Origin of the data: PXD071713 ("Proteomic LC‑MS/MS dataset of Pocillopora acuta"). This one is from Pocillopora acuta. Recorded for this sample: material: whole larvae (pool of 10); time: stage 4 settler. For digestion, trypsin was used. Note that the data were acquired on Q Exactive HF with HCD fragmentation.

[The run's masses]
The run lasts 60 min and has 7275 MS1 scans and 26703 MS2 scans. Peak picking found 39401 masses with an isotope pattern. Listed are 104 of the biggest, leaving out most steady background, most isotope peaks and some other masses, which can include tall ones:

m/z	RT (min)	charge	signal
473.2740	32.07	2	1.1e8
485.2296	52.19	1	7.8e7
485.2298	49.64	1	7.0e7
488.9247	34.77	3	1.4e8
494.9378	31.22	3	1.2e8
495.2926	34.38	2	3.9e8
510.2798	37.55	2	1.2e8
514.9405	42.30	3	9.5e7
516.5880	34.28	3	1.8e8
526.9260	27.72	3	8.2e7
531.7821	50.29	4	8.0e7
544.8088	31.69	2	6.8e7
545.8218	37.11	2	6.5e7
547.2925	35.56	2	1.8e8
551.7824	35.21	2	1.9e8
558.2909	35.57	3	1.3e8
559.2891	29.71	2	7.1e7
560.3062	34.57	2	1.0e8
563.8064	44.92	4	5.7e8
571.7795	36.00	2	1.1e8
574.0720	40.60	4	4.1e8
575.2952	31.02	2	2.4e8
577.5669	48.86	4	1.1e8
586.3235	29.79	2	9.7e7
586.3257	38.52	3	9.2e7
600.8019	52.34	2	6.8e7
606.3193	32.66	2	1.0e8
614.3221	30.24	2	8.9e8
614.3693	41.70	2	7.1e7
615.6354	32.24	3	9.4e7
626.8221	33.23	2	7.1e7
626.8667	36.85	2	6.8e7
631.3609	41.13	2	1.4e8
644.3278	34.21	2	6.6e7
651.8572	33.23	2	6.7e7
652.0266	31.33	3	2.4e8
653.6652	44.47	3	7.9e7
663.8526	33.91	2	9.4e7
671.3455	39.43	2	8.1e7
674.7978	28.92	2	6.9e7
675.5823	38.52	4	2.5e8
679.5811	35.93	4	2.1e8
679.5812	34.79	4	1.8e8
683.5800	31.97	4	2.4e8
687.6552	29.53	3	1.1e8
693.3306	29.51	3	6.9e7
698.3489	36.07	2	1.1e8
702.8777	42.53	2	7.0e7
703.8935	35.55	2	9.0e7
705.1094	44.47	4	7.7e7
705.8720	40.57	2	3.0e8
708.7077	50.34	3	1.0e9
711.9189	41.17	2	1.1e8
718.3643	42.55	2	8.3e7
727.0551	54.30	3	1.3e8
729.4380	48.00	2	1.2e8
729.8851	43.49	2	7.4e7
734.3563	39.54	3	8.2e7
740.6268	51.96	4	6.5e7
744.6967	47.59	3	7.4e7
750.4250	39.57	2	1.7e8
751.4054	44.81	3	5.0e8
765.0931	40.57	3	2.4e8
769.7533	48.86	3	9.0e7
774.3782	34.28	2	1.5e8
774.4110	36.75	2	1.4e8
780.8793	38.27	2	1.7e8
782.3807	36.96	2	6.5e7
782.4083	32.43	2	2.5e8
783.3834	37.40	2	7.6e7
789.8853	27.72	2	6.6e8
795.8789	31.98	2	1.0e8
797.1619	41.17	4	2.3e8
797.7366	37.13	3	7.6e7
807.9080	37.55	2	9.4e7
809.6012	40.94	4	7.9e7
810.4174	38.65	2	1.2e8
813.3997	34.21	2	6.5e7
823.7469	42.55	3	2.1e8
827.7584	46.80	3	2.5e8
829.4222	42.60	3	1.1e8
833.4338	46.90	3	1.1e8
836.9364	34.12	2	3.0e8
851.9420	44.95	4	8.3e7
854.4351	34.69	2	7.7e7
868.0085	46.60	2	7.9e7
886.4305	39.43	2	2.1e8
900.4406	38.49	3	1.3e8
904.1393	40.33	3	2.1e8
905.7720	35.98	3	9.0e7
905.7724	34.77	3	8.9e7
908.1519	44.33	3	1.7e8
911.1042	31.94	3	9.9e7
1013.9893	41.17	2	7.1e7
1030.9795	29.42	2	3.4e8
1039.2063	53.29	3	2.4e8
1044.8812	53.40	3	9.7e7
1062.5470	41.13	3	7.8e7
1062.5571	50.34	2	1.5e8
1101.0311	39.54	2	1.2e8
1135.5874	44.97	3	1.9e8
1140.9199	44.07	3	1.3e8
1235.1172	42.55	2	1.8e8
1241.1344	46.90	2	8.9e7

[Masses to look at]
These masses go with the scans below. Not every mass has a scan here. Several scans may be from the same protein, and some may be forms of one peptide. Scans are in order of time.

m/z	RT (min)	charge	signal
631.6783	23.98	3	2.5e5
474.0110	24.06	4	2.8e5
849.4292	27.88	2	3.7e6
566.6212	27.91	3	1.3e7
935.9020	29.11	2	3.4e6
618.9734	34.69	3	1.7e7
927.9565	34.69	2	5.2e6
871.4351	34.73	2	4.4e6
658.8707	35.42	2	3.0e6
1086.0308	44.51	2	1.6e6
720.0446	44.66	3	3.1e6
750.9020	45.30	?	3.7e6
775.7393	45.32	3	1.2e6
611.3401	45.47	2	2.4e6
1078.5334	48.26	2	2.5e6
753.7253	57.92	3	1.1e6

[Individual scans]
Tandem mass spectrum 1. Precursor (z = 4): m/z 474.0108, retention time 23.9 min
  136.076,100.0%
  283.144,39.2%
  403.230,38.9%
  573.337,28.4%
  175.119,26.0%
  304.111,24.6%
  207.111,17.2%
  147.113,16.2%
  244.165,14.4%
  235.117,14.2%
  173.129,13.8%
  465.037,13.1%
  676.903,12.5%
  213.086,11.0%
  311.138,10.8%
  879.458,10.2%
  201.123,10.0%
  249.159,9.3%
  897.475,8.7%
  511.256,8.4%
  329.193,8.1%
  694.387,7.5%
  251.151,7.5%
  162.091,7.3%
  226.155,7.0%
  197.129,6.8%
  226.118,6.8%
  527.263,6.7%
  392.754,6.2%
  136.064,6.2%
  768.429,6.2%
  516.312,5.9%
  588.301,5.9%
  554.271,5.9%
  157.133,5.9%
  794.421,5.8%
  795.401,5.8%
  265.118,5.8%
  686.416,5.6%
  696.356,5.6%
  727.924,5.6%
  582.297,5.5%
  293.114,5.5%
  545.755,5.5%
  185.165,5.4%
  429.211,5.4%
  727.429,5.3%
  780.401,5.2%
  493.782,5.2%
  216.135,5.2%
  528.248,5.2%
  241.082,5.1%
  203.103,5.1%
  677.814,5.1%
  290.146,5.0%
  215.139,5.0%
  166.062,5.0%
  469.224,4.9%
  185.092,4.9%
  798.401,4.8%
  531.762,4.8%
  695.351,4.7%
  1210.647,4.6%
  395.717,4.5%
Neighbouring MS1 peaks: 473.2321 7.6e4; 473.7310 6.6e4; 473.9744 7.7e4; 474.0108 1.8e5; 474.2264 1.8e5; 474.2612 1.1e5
Ion assignments:
y1 +K	147.113
y2 +P	244.165
y5 +GSK	516.312
y6 +G	573.337
y7 +I	686.416
y14^2	676.903
y15^2 +T	727.429
b2 +FY	311.138
y2-H2O	226.155
b8-NH3^2	469.224
a2	283.144
immonium Y	136.076
y15^2 iso1	727.924
Interpretation: FYETGSIRPGVIGGSKPK
Confidence: 0.90
Other possibilities: -
From: Paired domain-containing protein (pdam_00019284, A0A3M6UGD1, Pocillopora damicornis)

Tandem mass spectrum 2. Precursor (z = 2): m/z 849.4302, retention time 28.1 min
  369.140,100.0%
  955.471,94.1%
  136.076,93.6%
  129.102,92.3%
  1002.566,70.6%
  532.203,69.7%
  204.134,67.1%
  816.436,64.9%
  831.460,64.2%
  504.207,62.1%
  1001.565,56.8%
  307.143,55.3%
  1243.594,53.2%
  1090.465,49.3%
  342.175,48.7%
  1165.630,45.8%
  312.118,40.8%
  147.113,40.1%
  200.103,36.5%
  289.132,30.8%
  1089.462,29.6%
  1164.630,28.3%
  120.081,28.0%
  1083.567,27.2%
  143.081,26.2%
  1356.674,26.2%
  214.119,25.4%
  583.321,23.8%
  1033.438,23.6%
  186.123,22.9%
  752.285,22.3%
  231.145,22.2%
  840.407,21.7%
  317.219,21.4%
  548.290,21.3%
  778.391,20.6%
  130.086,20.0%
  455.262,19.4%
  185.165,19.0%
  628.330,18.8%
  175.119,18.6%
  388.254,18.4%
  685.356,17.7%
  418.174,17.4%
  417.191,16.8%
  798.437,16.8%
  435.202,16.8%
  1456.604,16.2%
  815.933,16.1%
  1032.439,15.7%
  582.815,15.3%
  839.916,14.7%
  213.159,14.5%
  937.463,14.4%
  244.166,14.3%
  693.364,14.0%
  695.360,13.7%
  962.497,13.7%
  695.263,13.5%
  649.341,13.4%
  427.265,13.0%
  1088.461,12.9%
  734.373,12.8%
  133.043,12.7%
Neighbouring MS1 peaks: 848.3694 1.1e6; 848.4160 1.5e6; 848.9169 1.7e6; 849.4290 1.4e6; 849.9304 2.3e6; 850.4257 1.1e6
Ion assignments:
y1 +K	147.113
y2 +C[+57.0215]	307.143
y3 +Q	435.202
y4 +L	548.290
y5 +F	695.360
y7 +PY	955.471
y8 +K	1083.567
y9 +C[+57.0215]	1243.594
y10 +I	1356.674
y12^2 +AQ	778.391
b2 +AA	143.081
b3 +A	214.119
b4 +Q	342.175
b5 +I	455.262
y1-H2O	129.102
y1-NH3	130.086
y2-H2O	289.132
y3-H2O	417.191
y3-NH3	418.174
a3	186.123
a5	427.265
immonium F	120.081
immonium C(cam)	133.043
immonium Y	136.076
Interpretation: AAAQIC[+57.0215]KPYFLQC[+57.0215]K
Confidence: 0.99
Other possibilities: -
From: IMS import disulfide relay-system CHCH-CHCH-like Cx9C domain-containing protein (PMEA_00005946, A0AAU9WIG2, Pocillopora meandrina)

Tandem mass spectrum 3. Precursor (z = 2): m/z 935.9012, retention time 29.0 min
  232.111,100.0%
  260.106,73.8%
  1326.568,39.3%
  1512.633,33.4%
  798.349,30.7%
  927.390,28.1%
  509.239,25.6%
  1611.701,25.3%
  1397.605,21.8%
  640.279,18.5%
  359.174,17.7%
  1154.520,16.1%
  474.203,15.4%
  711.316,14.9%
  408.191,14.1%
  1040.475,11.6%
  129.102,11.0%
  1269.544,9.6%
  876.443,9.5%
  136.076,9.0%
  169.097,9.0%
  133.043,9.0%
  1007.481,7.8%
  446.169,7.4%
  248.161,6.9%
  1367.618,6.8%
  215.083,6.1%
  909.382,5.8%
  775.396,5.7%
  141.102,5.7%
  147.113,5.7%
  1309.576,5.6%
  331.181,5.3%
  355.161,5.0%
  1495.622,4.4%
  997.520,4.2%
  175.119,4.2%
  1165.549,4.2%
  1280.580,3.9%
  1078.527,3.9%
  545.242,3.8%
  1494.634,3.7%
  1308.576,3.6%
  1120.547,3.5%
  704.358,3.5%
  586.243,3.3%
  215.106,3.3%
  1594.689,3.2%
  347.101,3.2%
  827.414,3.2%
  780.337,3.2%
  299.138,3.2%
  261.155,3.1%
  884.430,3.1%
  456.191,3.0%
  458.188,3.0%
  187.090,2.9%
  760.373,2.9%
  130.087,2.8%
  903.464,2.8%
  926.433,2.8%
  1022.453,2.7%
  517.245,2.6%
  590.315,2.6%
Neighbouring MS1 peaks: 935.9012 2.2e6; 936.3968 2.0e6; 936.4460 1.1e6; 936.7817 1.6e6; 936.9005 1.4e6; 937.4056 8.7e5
Ion assignments:
y1 +K	147.113
y2 +T	248.161
y3 +C[+57.0215]	408.191
y4 +T	509.239
y5 +M	640.279
y6 +A	711.316
y7 +S	798.349
y8 +E	927.390
y9 +L	1040.475
y10 +N	1154.520
y11 +D	1269.544
y12 +G	1326.568
y13 +A	1397.605
y14 +D	1512.633
y15 +V	1611.701
b2 +C[+57.0215]V	260.106
b3 +V	359.174
b4 +D	474.203
b5 +A	545.242
y1-H2O	129.102
y1-NH3	130.087
y7-H2O	780.337
y8-H2O	909.382
b4-H2O	456.191
a1	133.043
a2	232.111
a3	331.181
a5	517.245
Interpretation: C[+57.0215]VVDAGDNLESAMTC[+57.0215]TK
Confidence: 0.99
Other possibilities: -
From: IMS import disulfide relay-system CHCH-CHCH-like Cx9C domain-containing protein (PMEA_00005946, A0AAU9WIG2, Pocillopora meandrina)

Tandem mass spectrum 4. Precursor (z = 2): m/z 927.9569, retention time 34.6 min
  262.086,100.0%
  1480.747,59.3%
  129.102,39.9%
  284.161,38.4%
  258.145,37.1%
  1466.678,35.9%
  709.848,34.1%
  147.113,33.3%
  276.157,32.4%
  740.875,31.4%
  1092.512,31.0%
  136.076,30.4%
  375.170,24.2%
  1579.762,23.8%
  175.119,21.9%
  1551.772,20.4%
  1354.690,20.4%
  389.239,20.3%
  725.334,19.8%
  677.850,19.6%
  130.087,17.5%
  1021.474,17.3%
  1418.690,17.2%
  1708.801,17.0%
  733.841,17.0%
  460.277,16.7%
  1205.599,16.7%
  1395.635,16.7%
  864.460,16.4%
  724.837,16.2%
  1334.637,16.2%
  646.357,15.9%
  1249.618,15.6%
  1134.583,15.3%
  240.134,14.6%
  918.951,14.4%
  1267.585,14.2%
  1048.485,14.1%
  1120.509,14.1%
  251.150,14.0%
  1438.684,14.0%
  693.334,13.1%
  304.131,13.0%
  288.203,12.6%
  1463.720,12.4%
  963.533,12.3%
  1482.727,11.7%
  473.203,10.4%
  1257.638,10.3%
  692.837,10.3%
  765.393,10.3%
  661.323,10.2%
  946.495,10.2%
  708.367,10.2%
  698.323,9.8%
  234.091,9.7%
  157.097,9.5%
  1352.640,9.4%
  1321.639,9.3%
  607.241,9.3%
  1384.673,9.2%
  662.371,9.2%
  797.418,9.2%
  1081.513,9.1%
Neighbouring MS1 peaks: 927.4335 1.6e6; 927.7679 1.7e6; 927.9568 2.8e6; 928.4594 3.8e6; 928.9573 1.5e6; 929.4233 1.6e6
Ion assignments:
y1 +K	147.113
y2 +E	276.157
y3 +I	389.239
y4 +A	460.277
y12	1480.747
y12^2	740.875
y13^2 +I	797.418
b2 +TC[+57.0215]	262.086
b3 +I	375.170
b9	1120.509
b10 +F	1267.585
b11 +Q	1395.635
b11^2	698.323
b12 +A	1466.678
b12^2	733.841
b13 +I	1579.762
b14 +E	1708.801
y1-H2O	129.102
y1-NH3	130.087
y2-H2O	258.145
y12-NH3	1463.720
b12-H2O^2	724.837
b12-NH3^2	725.334
a2	234.091
a9	1092.512
a12	1438.684
a13	1551.772
prec-H2O^2	918.951
Interpretation: TC[+57.0215]IPSFREEFQAIEK
Confidence: 0.99
Other possibilities: -
From: IMS import disulfide relay-system CHCH-CHCH-like Cx9C domain-containing protein (PMEA_00005946, A0AAU9WIG2, Pocillopora meandrina)

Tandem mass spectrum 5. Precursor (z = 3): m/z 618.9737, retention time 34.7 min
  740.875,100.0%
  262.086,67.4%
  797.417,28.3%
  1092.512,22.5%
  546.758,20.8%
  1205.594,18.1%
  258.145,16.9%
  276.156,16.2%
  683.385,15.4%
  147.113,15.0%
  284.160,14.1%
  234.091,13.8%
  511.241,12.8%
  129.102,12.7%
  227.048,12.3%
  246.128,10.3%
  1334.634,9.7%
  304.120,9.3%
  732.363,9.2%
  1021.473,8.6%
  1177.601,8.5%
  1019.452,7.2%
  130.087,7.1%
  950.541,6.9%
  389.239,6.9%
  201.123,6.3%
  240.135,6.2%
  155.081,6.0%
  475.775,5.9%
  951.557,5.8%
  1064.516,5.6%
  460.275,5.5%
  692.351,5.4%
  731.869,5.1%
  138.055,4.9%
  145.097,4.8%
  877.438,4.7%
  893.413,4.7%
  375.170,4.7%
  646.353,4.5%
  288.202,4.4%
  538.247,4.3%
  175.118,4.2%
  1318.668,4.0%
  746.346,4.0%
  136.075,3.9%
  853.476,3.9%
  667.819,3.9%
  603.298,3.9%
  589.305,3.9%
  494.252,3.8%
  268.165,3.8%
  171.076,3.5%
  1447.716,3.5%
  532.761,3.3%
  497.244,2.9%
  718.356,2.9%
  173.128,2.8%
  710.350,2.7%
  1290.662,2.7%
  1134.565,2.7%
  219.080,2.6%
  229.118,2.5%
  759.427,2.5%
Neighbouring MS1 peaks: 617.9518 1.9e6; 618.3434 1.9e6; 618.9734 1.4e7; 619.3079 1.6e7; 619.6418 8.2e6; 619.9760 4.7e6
Same neutral mass as scan 4, in a different charge state and at about the same time. Shared peaks include scan 4's b2, b3, y1, y2, y3, y4, y12^2 and y13^2.
Ion assignments:
y1 +K	147.113
y2 +E	276.156
y3 +I	389.239
y4 +A	460.275
y8^2	497.244
y11^2 +SFR	692.351
y12^2 +P	740.875
y12^3	494.252
y13^2 +I	797.417
y14^2 +C[+57.0215]	877.438
b2 +TC[+57.0215]	262.086
b3 +I	375.170
y1-H2O	129.102
y1-NH3	130.087
y2-H2O	258.145
y12-H2O^2	731.869
y12-NH3^2	732.363
a2	234.091
int. PSFREE	746.346
Interpretation: TC[+57.0215]IPSFREEFQAIEK
Confidence: 0.99
Other possibilities: -
From: IMS import disulfide relay-system CHCH-CHCH-like Cx9C domain-containing protein (PMEA_00005946, A0AAU9WIG2, Pocillopora meandrina)

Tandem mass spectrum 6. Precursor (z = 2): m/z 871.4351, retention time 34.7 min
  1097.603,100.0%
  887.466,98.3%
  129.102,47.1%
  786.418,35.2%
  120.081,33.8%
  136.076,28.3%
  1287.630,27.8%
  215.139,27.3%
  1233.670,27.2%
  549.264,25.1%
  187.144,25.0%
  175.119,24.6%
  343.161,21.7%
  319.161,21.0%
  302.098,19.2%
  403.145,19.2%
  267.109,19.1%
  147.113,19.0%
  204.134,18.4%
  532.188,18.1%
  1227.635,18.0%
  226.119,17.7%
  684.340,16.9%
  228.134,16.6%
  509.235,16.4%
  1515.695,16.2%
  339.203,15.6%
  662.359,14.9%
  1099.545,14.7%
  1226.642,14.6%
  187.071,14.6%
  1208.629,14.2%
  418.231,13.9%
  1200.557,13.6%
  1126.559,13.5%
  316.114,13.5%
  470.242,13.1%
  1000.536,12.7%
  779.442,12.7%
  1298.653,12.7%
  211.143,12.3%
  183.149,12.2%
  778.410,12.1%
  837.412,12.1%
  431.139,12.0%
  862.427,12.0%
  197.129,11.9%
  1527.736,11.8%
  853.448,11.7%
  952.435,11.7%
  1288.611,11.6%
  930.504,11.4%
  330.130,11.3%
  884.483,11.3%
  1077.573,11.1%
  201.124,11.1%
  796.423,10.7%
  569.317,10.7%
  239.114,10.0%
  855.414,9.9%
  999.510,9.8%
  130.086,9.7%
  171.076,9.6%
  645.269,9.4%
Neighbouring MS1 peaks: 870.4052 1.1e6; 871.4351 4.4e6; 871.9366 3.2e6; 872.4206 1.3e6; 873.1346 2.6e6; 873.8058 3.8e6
Ion assignments:
y1 +K	147.113
y2 +G	204.134
y3 +D	319.161
y4 +V	418.231
y6 +IM	662.359
y8 +PQ	887.466
y10 +PL	1097.603
y11 +E	1226.642
y14 +DGE	1527.736
b2 +IT	215.139
b6	645.269
b8 +PL	855.414
y1-H2O	129.102
y1-NH3	130.086
y11-H2O	1208.629
b2-H2O	197.129
a2	187.144
prec-H2O^2	862.427
int. DGE	302.098
int. GEE	316.114
int. LPQ	339.203
int. TDGE	403.145
int. DGEE	431.139
int. PQIM	470.242
int. PQIMVD	684.340
y11 iso1	1227.635
Interpretation: ITDGEEPLPQIMVDGK
Confidence: 0.99
Other possibilities: -
From: Asparagine--tRNA ligase, cytoplasmic (PMEA_00010692, A0AAU9VU95, Pocillopora meandrina)

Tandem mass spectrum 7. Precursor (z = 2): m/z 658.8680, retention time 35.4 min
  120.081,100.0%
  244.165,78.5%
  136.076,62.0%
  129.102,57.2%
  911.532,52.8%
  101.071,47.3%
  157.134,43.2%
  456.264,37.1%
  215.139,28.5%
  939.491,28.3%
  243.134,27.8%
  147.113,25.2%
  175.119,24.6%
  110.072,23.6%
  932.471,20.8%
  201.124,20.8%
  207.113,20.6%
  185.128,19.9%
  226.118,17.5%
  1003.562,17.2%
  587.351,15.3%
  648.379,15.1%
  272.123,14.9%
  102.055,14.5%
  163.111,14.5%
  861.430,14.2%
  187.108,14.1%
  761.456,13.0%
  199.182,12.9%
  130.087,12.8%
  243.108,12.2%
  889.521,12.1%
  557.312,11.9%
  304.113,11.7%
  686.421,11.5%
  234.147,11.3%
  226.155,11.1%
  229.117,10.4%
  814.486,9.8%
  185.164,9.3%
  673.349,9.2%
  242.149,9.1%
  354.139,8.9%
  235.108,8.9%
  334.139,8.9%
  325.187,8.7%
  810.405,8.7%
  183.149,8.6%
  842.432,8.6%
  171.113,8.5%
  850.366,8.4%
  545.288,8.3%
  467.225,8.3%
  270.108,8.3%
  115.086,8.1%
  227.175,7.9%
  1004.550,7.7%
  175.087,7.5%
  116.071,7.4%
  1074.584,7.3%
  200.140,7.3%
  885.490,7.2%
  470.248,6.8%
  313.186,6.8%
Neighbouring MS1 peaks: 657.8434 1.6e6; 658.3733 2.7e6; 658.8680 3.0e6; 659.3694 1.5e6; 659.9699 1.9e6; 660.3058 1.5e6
Ion assignments:
y1 +R	175.119
y5	587.351
y6 +V	686.421
y7 +Q	814.486
y8 +P	911.532
y8^2	456.264
b2 +EL	243.134
a1	102.055
a2	215.139
int. PQV	325.187
immonium Q	101.071
immonium Y	136.076
Interpretation: ELYPQVLEVAR
Confidence: 0.80
Other possibilities: ALQNGALGSFIPK isolated at M+1, 0.15
Another sequence also explains some of the peaks.
From: Uncharacterized protein (PMEA_00000514, A0AAU9VLP1, Pocillopora meandrina), if the peptide is right

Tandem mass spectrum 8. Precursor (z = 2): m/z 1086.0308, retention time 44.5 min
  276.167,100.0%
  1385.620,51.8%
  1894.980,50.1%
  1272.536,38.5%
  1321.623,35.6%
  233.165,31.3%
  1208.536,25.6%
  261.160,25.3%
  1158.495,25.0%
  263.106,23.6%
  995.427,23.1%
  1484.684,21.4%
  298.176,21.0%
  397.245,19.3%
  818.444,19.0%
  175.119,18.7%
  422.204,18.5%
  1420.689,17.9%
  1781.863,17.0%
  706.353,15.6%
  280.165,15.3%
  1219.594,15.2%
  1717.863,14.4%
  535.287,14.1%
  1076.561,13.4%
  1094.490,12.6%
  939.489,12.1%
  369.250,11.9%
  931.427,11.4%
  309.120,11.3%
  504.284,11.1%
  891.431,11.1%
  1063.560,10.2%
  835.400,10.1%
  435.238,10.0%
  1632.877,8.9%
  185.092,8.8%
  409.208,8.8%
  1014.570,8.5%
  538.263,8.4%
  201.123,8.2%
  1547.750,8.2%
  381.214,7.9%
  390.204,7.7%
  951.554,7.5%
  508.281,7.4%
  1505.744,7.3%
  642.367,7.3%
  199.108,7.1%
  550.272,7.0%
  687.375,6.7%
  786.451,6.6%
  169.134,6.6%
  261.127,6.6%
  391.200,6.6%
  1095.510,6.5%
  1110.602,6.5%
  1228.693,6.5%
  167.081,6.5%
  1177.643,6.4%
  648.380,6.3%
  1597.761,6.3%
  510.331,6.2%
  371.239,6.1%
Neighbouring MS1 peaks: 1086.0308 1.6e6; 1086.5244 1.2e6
Ion assignments:
y1 +R	175.119
y3 +M[+15.9949]L	435.238
y4 +D	550.272
y6 +GV	706.353
y7 +E	835.400
y8 +C[+57.0215]	995.427
y9 +Y	1158.495
y10 +N	1272.536
y11 +L	1385.620
y12 +V	1484.684
y13 +L	1597.761
y15 +PS	1781.863
y15^2	891.431
b2 +FL	261.160
b3 +E	390.204
b6 +PSL	687.375
b7 +V	786.451
y3-CH4SO	371.239
y8-CH4SO	931.427
y9-CH4SO	1094.490
y10-CH4SO	1208.536
y11-CH4SO	1321.623
y12-CH4SO	1420.689
y15-CH4SO	1717.863
a2	233.165
int. PSL-H2O	280.165
int. PSL	298.176
int. LNY	391.200
int. PSLV	397.245
int. PSLVL	510.331
Interpretation: FLEPSLVLNYC[+57.0215]EGVDM[+15.9949]LR
Confidence: 0.99
Other possibilities: -
From: Aspartate--tRNA ligase, cytoplasmic (PMEA_00012605, A0AAU9WUU1, Pocillopora meandrina)

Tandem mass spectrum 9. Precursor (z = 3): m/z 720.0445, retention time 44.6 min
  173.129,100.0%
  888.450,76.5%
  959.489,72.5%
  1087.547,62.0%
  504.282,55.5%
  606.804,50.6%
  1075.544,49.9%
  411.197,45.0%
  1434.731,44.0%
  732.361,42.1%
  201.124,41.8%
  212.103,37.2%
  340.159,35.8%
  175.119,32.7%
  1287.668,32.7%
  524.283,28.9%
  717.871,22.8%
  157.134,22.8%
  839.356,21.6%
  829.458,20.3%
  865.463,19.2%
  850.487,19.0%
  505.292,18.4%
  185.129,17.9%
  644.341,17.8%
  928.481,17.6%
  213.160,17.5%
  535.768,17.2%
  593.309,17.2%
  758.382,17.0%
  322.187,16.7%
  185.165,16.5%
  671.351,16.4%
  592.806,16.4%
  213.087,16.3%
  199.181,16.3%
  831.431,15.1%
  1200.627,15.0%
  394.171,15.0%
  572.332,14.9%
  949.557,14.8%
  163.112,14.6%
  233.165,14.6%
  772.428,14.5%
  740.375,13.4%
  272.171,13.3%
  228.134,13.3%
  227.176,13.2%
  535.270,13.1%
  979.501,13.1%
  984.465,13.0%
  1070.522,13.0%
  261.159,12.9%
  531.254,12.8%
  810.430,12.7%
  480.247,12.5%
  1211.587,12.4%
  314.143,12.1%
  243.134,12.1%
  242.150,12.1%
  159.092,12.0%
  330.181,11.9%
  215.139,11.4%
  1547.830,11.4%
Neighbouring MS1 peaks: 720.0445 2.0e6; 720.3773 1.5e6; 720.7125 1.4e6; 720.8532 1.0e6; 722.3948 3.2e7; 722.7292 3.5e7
Ion assignments:
y1 +R	175.119
y2 +F	322.187
y4 +HL	572.332
y5 +C[+57.0215]	732.361
y6 +V	831.431
y7 +G	888.450
y8 +A	959.489
y8^2	480.247
y9 +Q	1087.547
y10 +I	1200.627
y11 +S	1287.668
y11^2	644.341
y12 +F	1434.731
y12^2	717.871
y13 +I	1547.830
y17^2	979.501
b2 +TV	201.124
y9-NH3	1070.522
y9-NH3^2	535.768
b6-H2O	593.309
a2	173.129
int. AI-CO	157.134
int. AI	185.129
int. PN	212.103
int. AGV	228.134
int. IF-CO	233.165
int. IQ	242.150
int. IF	261.159
int. NQA	314.143
int. PNQ	340.159
int. PNQA	411.197
int. PNQAI	524.283
int. PNQAIF	671.351
Interpretation: TVPNQAIFSIQAGVC[+57.0215]HLFR
Confidence: 0.99
Other possibilities: -
From: Aspartate--tRNA ligase, cytoplasmic (PMEA_00012605, A0AAU9WUU1, Pocillopora meandrina)

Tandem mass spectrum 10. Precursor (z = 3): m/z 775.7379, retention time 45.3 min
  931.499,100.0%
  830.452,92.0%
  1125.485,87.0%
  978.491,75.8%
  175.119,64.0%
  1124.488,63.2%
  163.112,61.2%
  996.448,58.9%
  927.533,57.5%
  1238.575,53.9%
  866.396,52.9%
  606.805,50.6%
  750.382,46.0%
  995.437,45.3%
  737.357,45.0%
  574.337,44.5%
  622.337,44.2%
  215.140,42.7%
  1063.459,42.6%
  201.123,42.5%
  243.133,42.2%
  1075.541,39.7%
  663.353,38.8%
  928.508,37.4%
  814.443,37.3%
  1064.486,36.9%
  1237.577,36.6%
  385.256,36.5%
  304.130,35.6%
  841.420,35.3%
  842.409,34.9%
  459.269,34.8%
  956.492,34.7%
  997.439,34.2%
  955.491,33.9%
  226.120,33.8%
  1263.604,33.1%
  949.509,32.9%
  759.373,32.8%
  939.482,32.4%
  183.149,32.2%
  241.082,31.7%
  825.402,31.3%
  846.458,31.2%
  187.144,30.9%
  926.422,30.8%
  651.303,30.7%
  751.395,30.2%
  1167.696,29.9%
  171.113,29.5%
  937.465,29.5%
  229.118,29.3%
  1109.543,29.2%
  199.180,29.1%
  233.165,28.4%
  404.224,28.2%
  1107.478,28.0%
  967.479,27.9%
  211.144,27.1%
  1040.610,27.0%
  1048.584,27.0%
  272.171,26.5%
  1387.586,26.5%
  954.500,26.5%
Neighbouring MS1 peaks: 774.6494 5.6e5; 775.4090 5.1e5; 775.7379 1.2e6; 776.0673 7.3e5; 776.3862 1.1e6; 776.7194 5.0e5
Ion assignments:
y1 +R	175.119
y4 +ATG	404.224
y6 +GI	574.337
y9 +GAQ	830.452
y10 +T	931.499
b2 +DL	229.118
b6	651.303
b7 +V	750.382
b9 +LD	978.491
b10 +M	1109.543
b12-H2O	1263.604
a2	201.123
Interpretation: DLHADVVLDMATLTGAQGIATGR
Confidence: 0.90
Other possibilities: -
From: Cytosol aminopeptidase domain-containing protein (pdam_00002430, A0A3M6USL0, Pocillopora damicornis)

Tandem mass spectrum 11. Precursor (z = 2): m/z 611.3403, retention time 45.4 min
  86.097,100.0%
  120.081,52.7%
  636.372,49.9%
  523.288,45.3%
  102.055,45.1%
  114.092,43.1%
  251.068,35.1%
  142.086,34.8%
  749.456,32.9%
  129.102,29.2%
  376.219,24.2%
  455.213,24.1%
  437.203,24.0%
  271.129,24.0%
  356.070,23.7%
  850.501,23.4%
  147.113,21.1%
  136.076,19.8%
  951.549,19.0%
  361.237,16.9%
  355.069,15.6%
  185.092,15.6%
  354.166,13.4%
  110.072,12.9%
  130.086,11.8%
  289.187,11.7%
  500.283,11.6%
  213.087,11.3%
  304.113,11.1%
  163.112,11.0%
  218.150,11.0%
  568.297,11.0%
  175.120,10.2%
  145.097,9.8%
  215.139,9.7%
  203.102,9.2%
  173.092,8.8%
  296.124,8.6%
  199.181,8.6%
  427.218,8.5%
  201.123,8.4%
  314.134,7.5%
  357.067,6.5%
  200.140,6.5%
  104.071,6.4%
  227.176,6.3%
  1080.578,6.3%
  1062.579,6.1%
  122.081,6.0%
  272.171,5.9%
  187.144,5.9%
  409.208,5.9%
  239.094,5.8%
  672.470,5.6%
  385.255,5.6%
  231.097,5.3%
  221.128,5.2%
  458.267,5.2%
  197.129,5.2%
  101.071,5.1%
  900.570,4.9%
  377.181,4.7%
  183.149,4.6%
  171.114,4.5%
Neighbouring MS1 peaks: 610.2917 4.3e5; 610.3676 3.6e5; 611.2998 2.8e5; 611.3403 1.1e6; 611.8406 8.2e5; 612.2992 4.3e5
Ion assignments:
y1 +K	147.113
y2 +A	218.150
y3 +A	289.187
y4 +S	376.219
y5 +F	523.288
y6 +I	636.372
y7 +L	749.456
y8 +T	850.501
y9 +T	951.549
b1 +[+42.0106]-V	142.086
b2 +E	271.129
y1-H2O	129.102
y1-NH3	130.086
y2-H2O	200.140
y2-NH3	201.123
y10-H2O	1062.579
b3-H2O	354.166
b4-H2O	455.213
b5-H2O	568.297
a1	114.092
int. TT-H2O	185.092
int. TL-CO	187.144
int. TL-H2O	197.129
int. LI-CO	199.181
int. TT	203.102
int. ET-H2O	213.087
int. TL	215.139
int. LI	227.176
int. ET	231.097
int. FSAA	377.181
immonium L/I	86.097
immonium E	102.055
immonium F	120.081
Interpretation: [+42.0106]-VETTLIFSAAK
Confidence: 0.99
Other possibilities: -
From: Cytosol aminopeptidase domain-containing protein (pdam_00002430, A0A3M6USL0, Pocillopora damicornis)

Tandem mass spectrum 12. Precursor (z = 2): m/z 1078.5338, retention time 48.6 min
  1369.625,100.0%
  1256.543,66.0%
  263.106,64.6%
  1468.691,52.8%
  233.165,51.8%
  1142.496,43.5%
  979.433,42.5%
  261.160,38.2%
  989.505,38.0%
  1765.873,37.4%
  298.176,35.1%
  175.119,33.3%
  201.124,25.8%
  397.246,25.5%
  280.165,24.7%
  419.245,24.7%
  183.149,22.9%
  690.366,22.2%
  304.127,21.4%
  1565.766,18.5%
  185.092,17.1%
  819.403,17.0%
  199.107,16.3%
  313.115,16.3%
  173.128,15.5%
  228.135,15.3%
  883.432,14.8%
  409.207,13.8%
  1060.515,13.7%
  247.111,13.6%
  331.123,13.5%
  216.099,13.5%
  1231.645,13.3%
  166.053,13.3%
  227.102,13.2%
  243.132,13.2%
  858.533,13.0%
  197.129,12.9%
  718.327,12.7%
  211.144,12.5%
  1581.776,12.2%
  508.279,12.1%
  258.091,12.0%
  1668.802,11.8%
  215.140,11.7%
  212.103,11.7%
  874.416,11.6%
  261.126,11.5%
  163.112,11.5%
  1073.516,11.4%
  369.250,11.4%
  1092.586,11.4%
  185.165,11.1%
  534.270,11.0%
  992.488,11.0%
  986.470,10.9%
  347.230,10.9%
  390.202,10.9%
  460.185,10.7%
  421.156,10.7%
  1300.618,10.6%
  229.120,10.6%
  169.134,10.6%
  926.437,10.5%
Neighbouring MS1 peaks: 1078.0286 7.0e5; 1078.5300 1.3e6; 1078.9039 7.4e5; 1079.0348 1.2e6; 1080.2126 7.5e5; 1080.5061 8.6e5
Ion assignments:
y1 +R	175.119
y3 +ML	419.245
y4 +D	534.270
y6 +GV	690.366
y7 +E	819.403
y8 +C[+57.0215]	979.433
y9 +Y	1142.496
y10 +N	1256.543
y11 +L	1369.625
y12 +V	1468.691
y13 +L	1581.776
y14 +S	1668.802
y15 +P	1765.873
y15^2	883.432
b2 +FL	261.160
b3 +E	390.202
a2	233.165
int. SL-CO	173.128
int. PS	185.092
int. EP-CO	199.107
int. SL	201.124
int. LE-CO	215.140
int. EP	227.102
int. LN	228.135
int. LE	243.132
int. PSL-H2O	280.165
int. PSL	298.176
int. PSLV	397.246
Interpretation: FLEPSLVLNYC[+57.0215]EGVDMLR isolated at M+1
Confidence: 0.99
Other possibilities: -
From: Aspartate--tRNA ligase, cytoplasmic (PMEA_00012605, A0AAU9WUU1, Pocillopora meandrina)

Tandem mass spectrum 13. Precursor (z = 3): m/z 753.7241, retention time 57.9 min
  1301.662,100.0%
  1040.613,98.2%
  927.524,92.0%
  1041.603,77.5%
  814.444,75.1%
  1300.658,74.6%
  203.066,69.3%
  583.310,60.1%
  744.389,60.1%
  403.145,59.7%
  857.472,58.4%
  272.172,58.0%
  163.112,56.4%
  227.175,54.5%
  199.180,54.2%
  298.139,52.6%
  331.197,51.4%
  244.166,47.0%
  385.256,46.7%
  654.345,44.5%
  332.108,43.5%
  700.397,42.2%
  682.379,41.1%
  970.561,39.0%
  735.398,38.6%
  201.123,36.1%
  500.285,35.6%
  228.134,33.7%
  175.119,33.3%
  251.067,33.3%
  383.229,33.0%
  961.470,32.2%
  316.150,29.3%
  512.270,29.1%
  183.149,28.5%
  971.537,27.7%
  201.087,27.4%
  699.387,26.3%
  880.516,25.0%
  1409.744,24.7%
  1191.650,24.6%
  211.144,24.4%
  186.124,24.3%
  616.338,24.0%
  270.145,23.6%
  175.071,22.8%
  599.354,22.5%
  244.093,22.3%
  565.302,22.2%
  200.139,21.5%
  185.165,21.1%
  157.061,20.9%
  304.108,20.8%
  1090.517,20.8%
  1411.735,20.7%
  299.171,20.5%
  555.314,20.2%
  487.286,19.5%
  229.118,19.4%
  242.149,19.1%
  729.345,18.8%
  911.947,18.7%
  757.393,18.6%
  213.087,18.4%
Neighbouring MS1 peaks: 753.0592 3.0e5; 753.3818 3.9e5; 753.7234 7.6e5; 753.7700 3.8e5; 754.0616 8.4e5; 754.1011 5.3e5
Ion assignments:
y1 +R	175.119
y5	699.387
y7 +DF	961.470
y8 +E	1090.517
y10 +PI	1300.658
b2 +DS	203.066
b3 +L	316.150
y11-NH3	1411.735
b3-H2O	298.139
a2	175.071
y10 iso1	1301.662
Interpretation: DSLVENIGKPIEDFFTYLR isolated at M+3
Confidence: 0.85
Other possibilities: DSLVEN[+0.9840]IGKPIEDFFTYLR isolated at M+2, 0.05
Deamidation and a 13C precursor both add about 1 Da.
From: Uncharacterized protein (PMEA_00000514, A0AAU9VLP1, Pocillopora meandrina)

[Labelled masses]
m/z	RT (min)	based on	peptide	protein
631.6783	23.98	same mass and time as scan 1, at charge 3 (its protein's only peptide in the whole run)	FYETGSIRPGVIGGSKPK	Paired domain-containing protein (A0A3M6UGD1) (rests on one peptide)
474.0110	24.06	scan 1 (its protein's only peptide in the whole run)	FYETGSIRPGVIGGSKPK	Paired domain-containing protein (A0A3M6UGD1) (rests on one peptide)
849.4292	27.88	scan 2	AAAQIC[+57.0215]KPYFLQC[+57.0215]K	IMS import disulfide relay-system CHCH-CHCH-like Cx9C domain-containing protein (A0AAU9WIG2)
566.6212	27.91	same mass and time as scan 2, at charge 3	AAAQIC[+57.0215]KPYFLQC[+57.0215]K	IMS import disulfide relay-system CHCH-CHCH-like Cx9C domain-containing protein (A0AAU9WIG2)
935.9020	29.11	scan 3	C[+57.0215]VVDAGDNLESAMTC[+57.0215]TK	IMS import disulfide relay-system CHCH-CHCH-like Cx9C domain-containing protein (A0AAU9WIG2)
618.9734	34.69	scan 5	TC[+57.0215]IPSFREEFQAIEK	IMS import disulfide relay-system CHCH-CHCH-like Cx9C domain-containing protein (A0AAU9WIG2)
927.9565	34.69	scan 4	TC[+57.0215]IPSFREEFQAIEK	IMS import disulfide relay-system CHCH-CHCH-like Cx9C domain-containing protein (A0AAU9WIG2)
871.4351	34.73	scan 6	ITDGEEPLPQIMVDGK	Asparagine--tRNA ligase, cytoplasmic (A0AAU9VU95)
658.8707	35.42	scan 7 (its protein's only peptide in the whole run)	ELYPQVLEVAR (uncertain)	Uncharacterized protein (A0AAU9VLP1), if the peptide is right (rests on one peptide)
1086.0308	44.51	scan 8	FLEPSLVLNYC[+57.0215]EGVDM[+15.9949]LR	Aspartate--tRNA ligase, cytoplasmic (A0AAU9WUU1)
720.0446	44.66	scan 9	TVPNQAIFSIQAGVC[+57.0215]HLFR	Aspartate--tRNA ligase, cytoplasmic (A0AAU9WUU1)
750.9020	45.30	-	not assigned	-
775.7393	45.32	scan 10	DLHADVVLDMATLTGAQGIATGR	Cytosol aminopeptidase domain-containing protein (A0A3M6USL0)
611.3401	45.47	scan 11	[+42.0106]-VETTLIFSAAK	Cytosol aminopeptidase domain-containing protein (A0A3M6USL0)
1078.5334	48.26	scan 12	FLEPSLVLNYC[+57.0215]EGVDMLR isolated at M+1	Aspartate--tRNA ligase, cytoplasmic (A0AAU9WUU1)
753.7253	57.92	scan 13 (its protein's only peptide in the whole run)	DSLVENIGKPIEDFFTYLR isolated at M+3	Uncharacterized protein (A0AAU9VLP1) (rests on one peptide)

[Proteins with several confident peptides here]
- Scans 2, 3, 4 and 5: 3 peptides of IMS import disulfide relay-system CHCH-CHCH-like Cx9C domain-containing protein (PMEA_00005946, A0AAU9WIG2, Pocillopora meandrina). These scans cover residues 28-41 and 58-89 of its 94 residues.
- Scans 8, 9 and 12: 2 peptides of Aspartate--tRNA ligase, cytoplasmic (PMEA_00012605, A0AAU9WUU1, Pocillopora meandrina). These scans cover residues 491-509 and 641-658 of its 803 residues.
- Scans 10 and 11: 2 peptides of Cytosol aminopeptidase domain-containing protein (pdam_00002430, A0A3M6USL0, Pocillopora damicornis). These scans cover residues 2-12 and 300-322 of its 648 residues.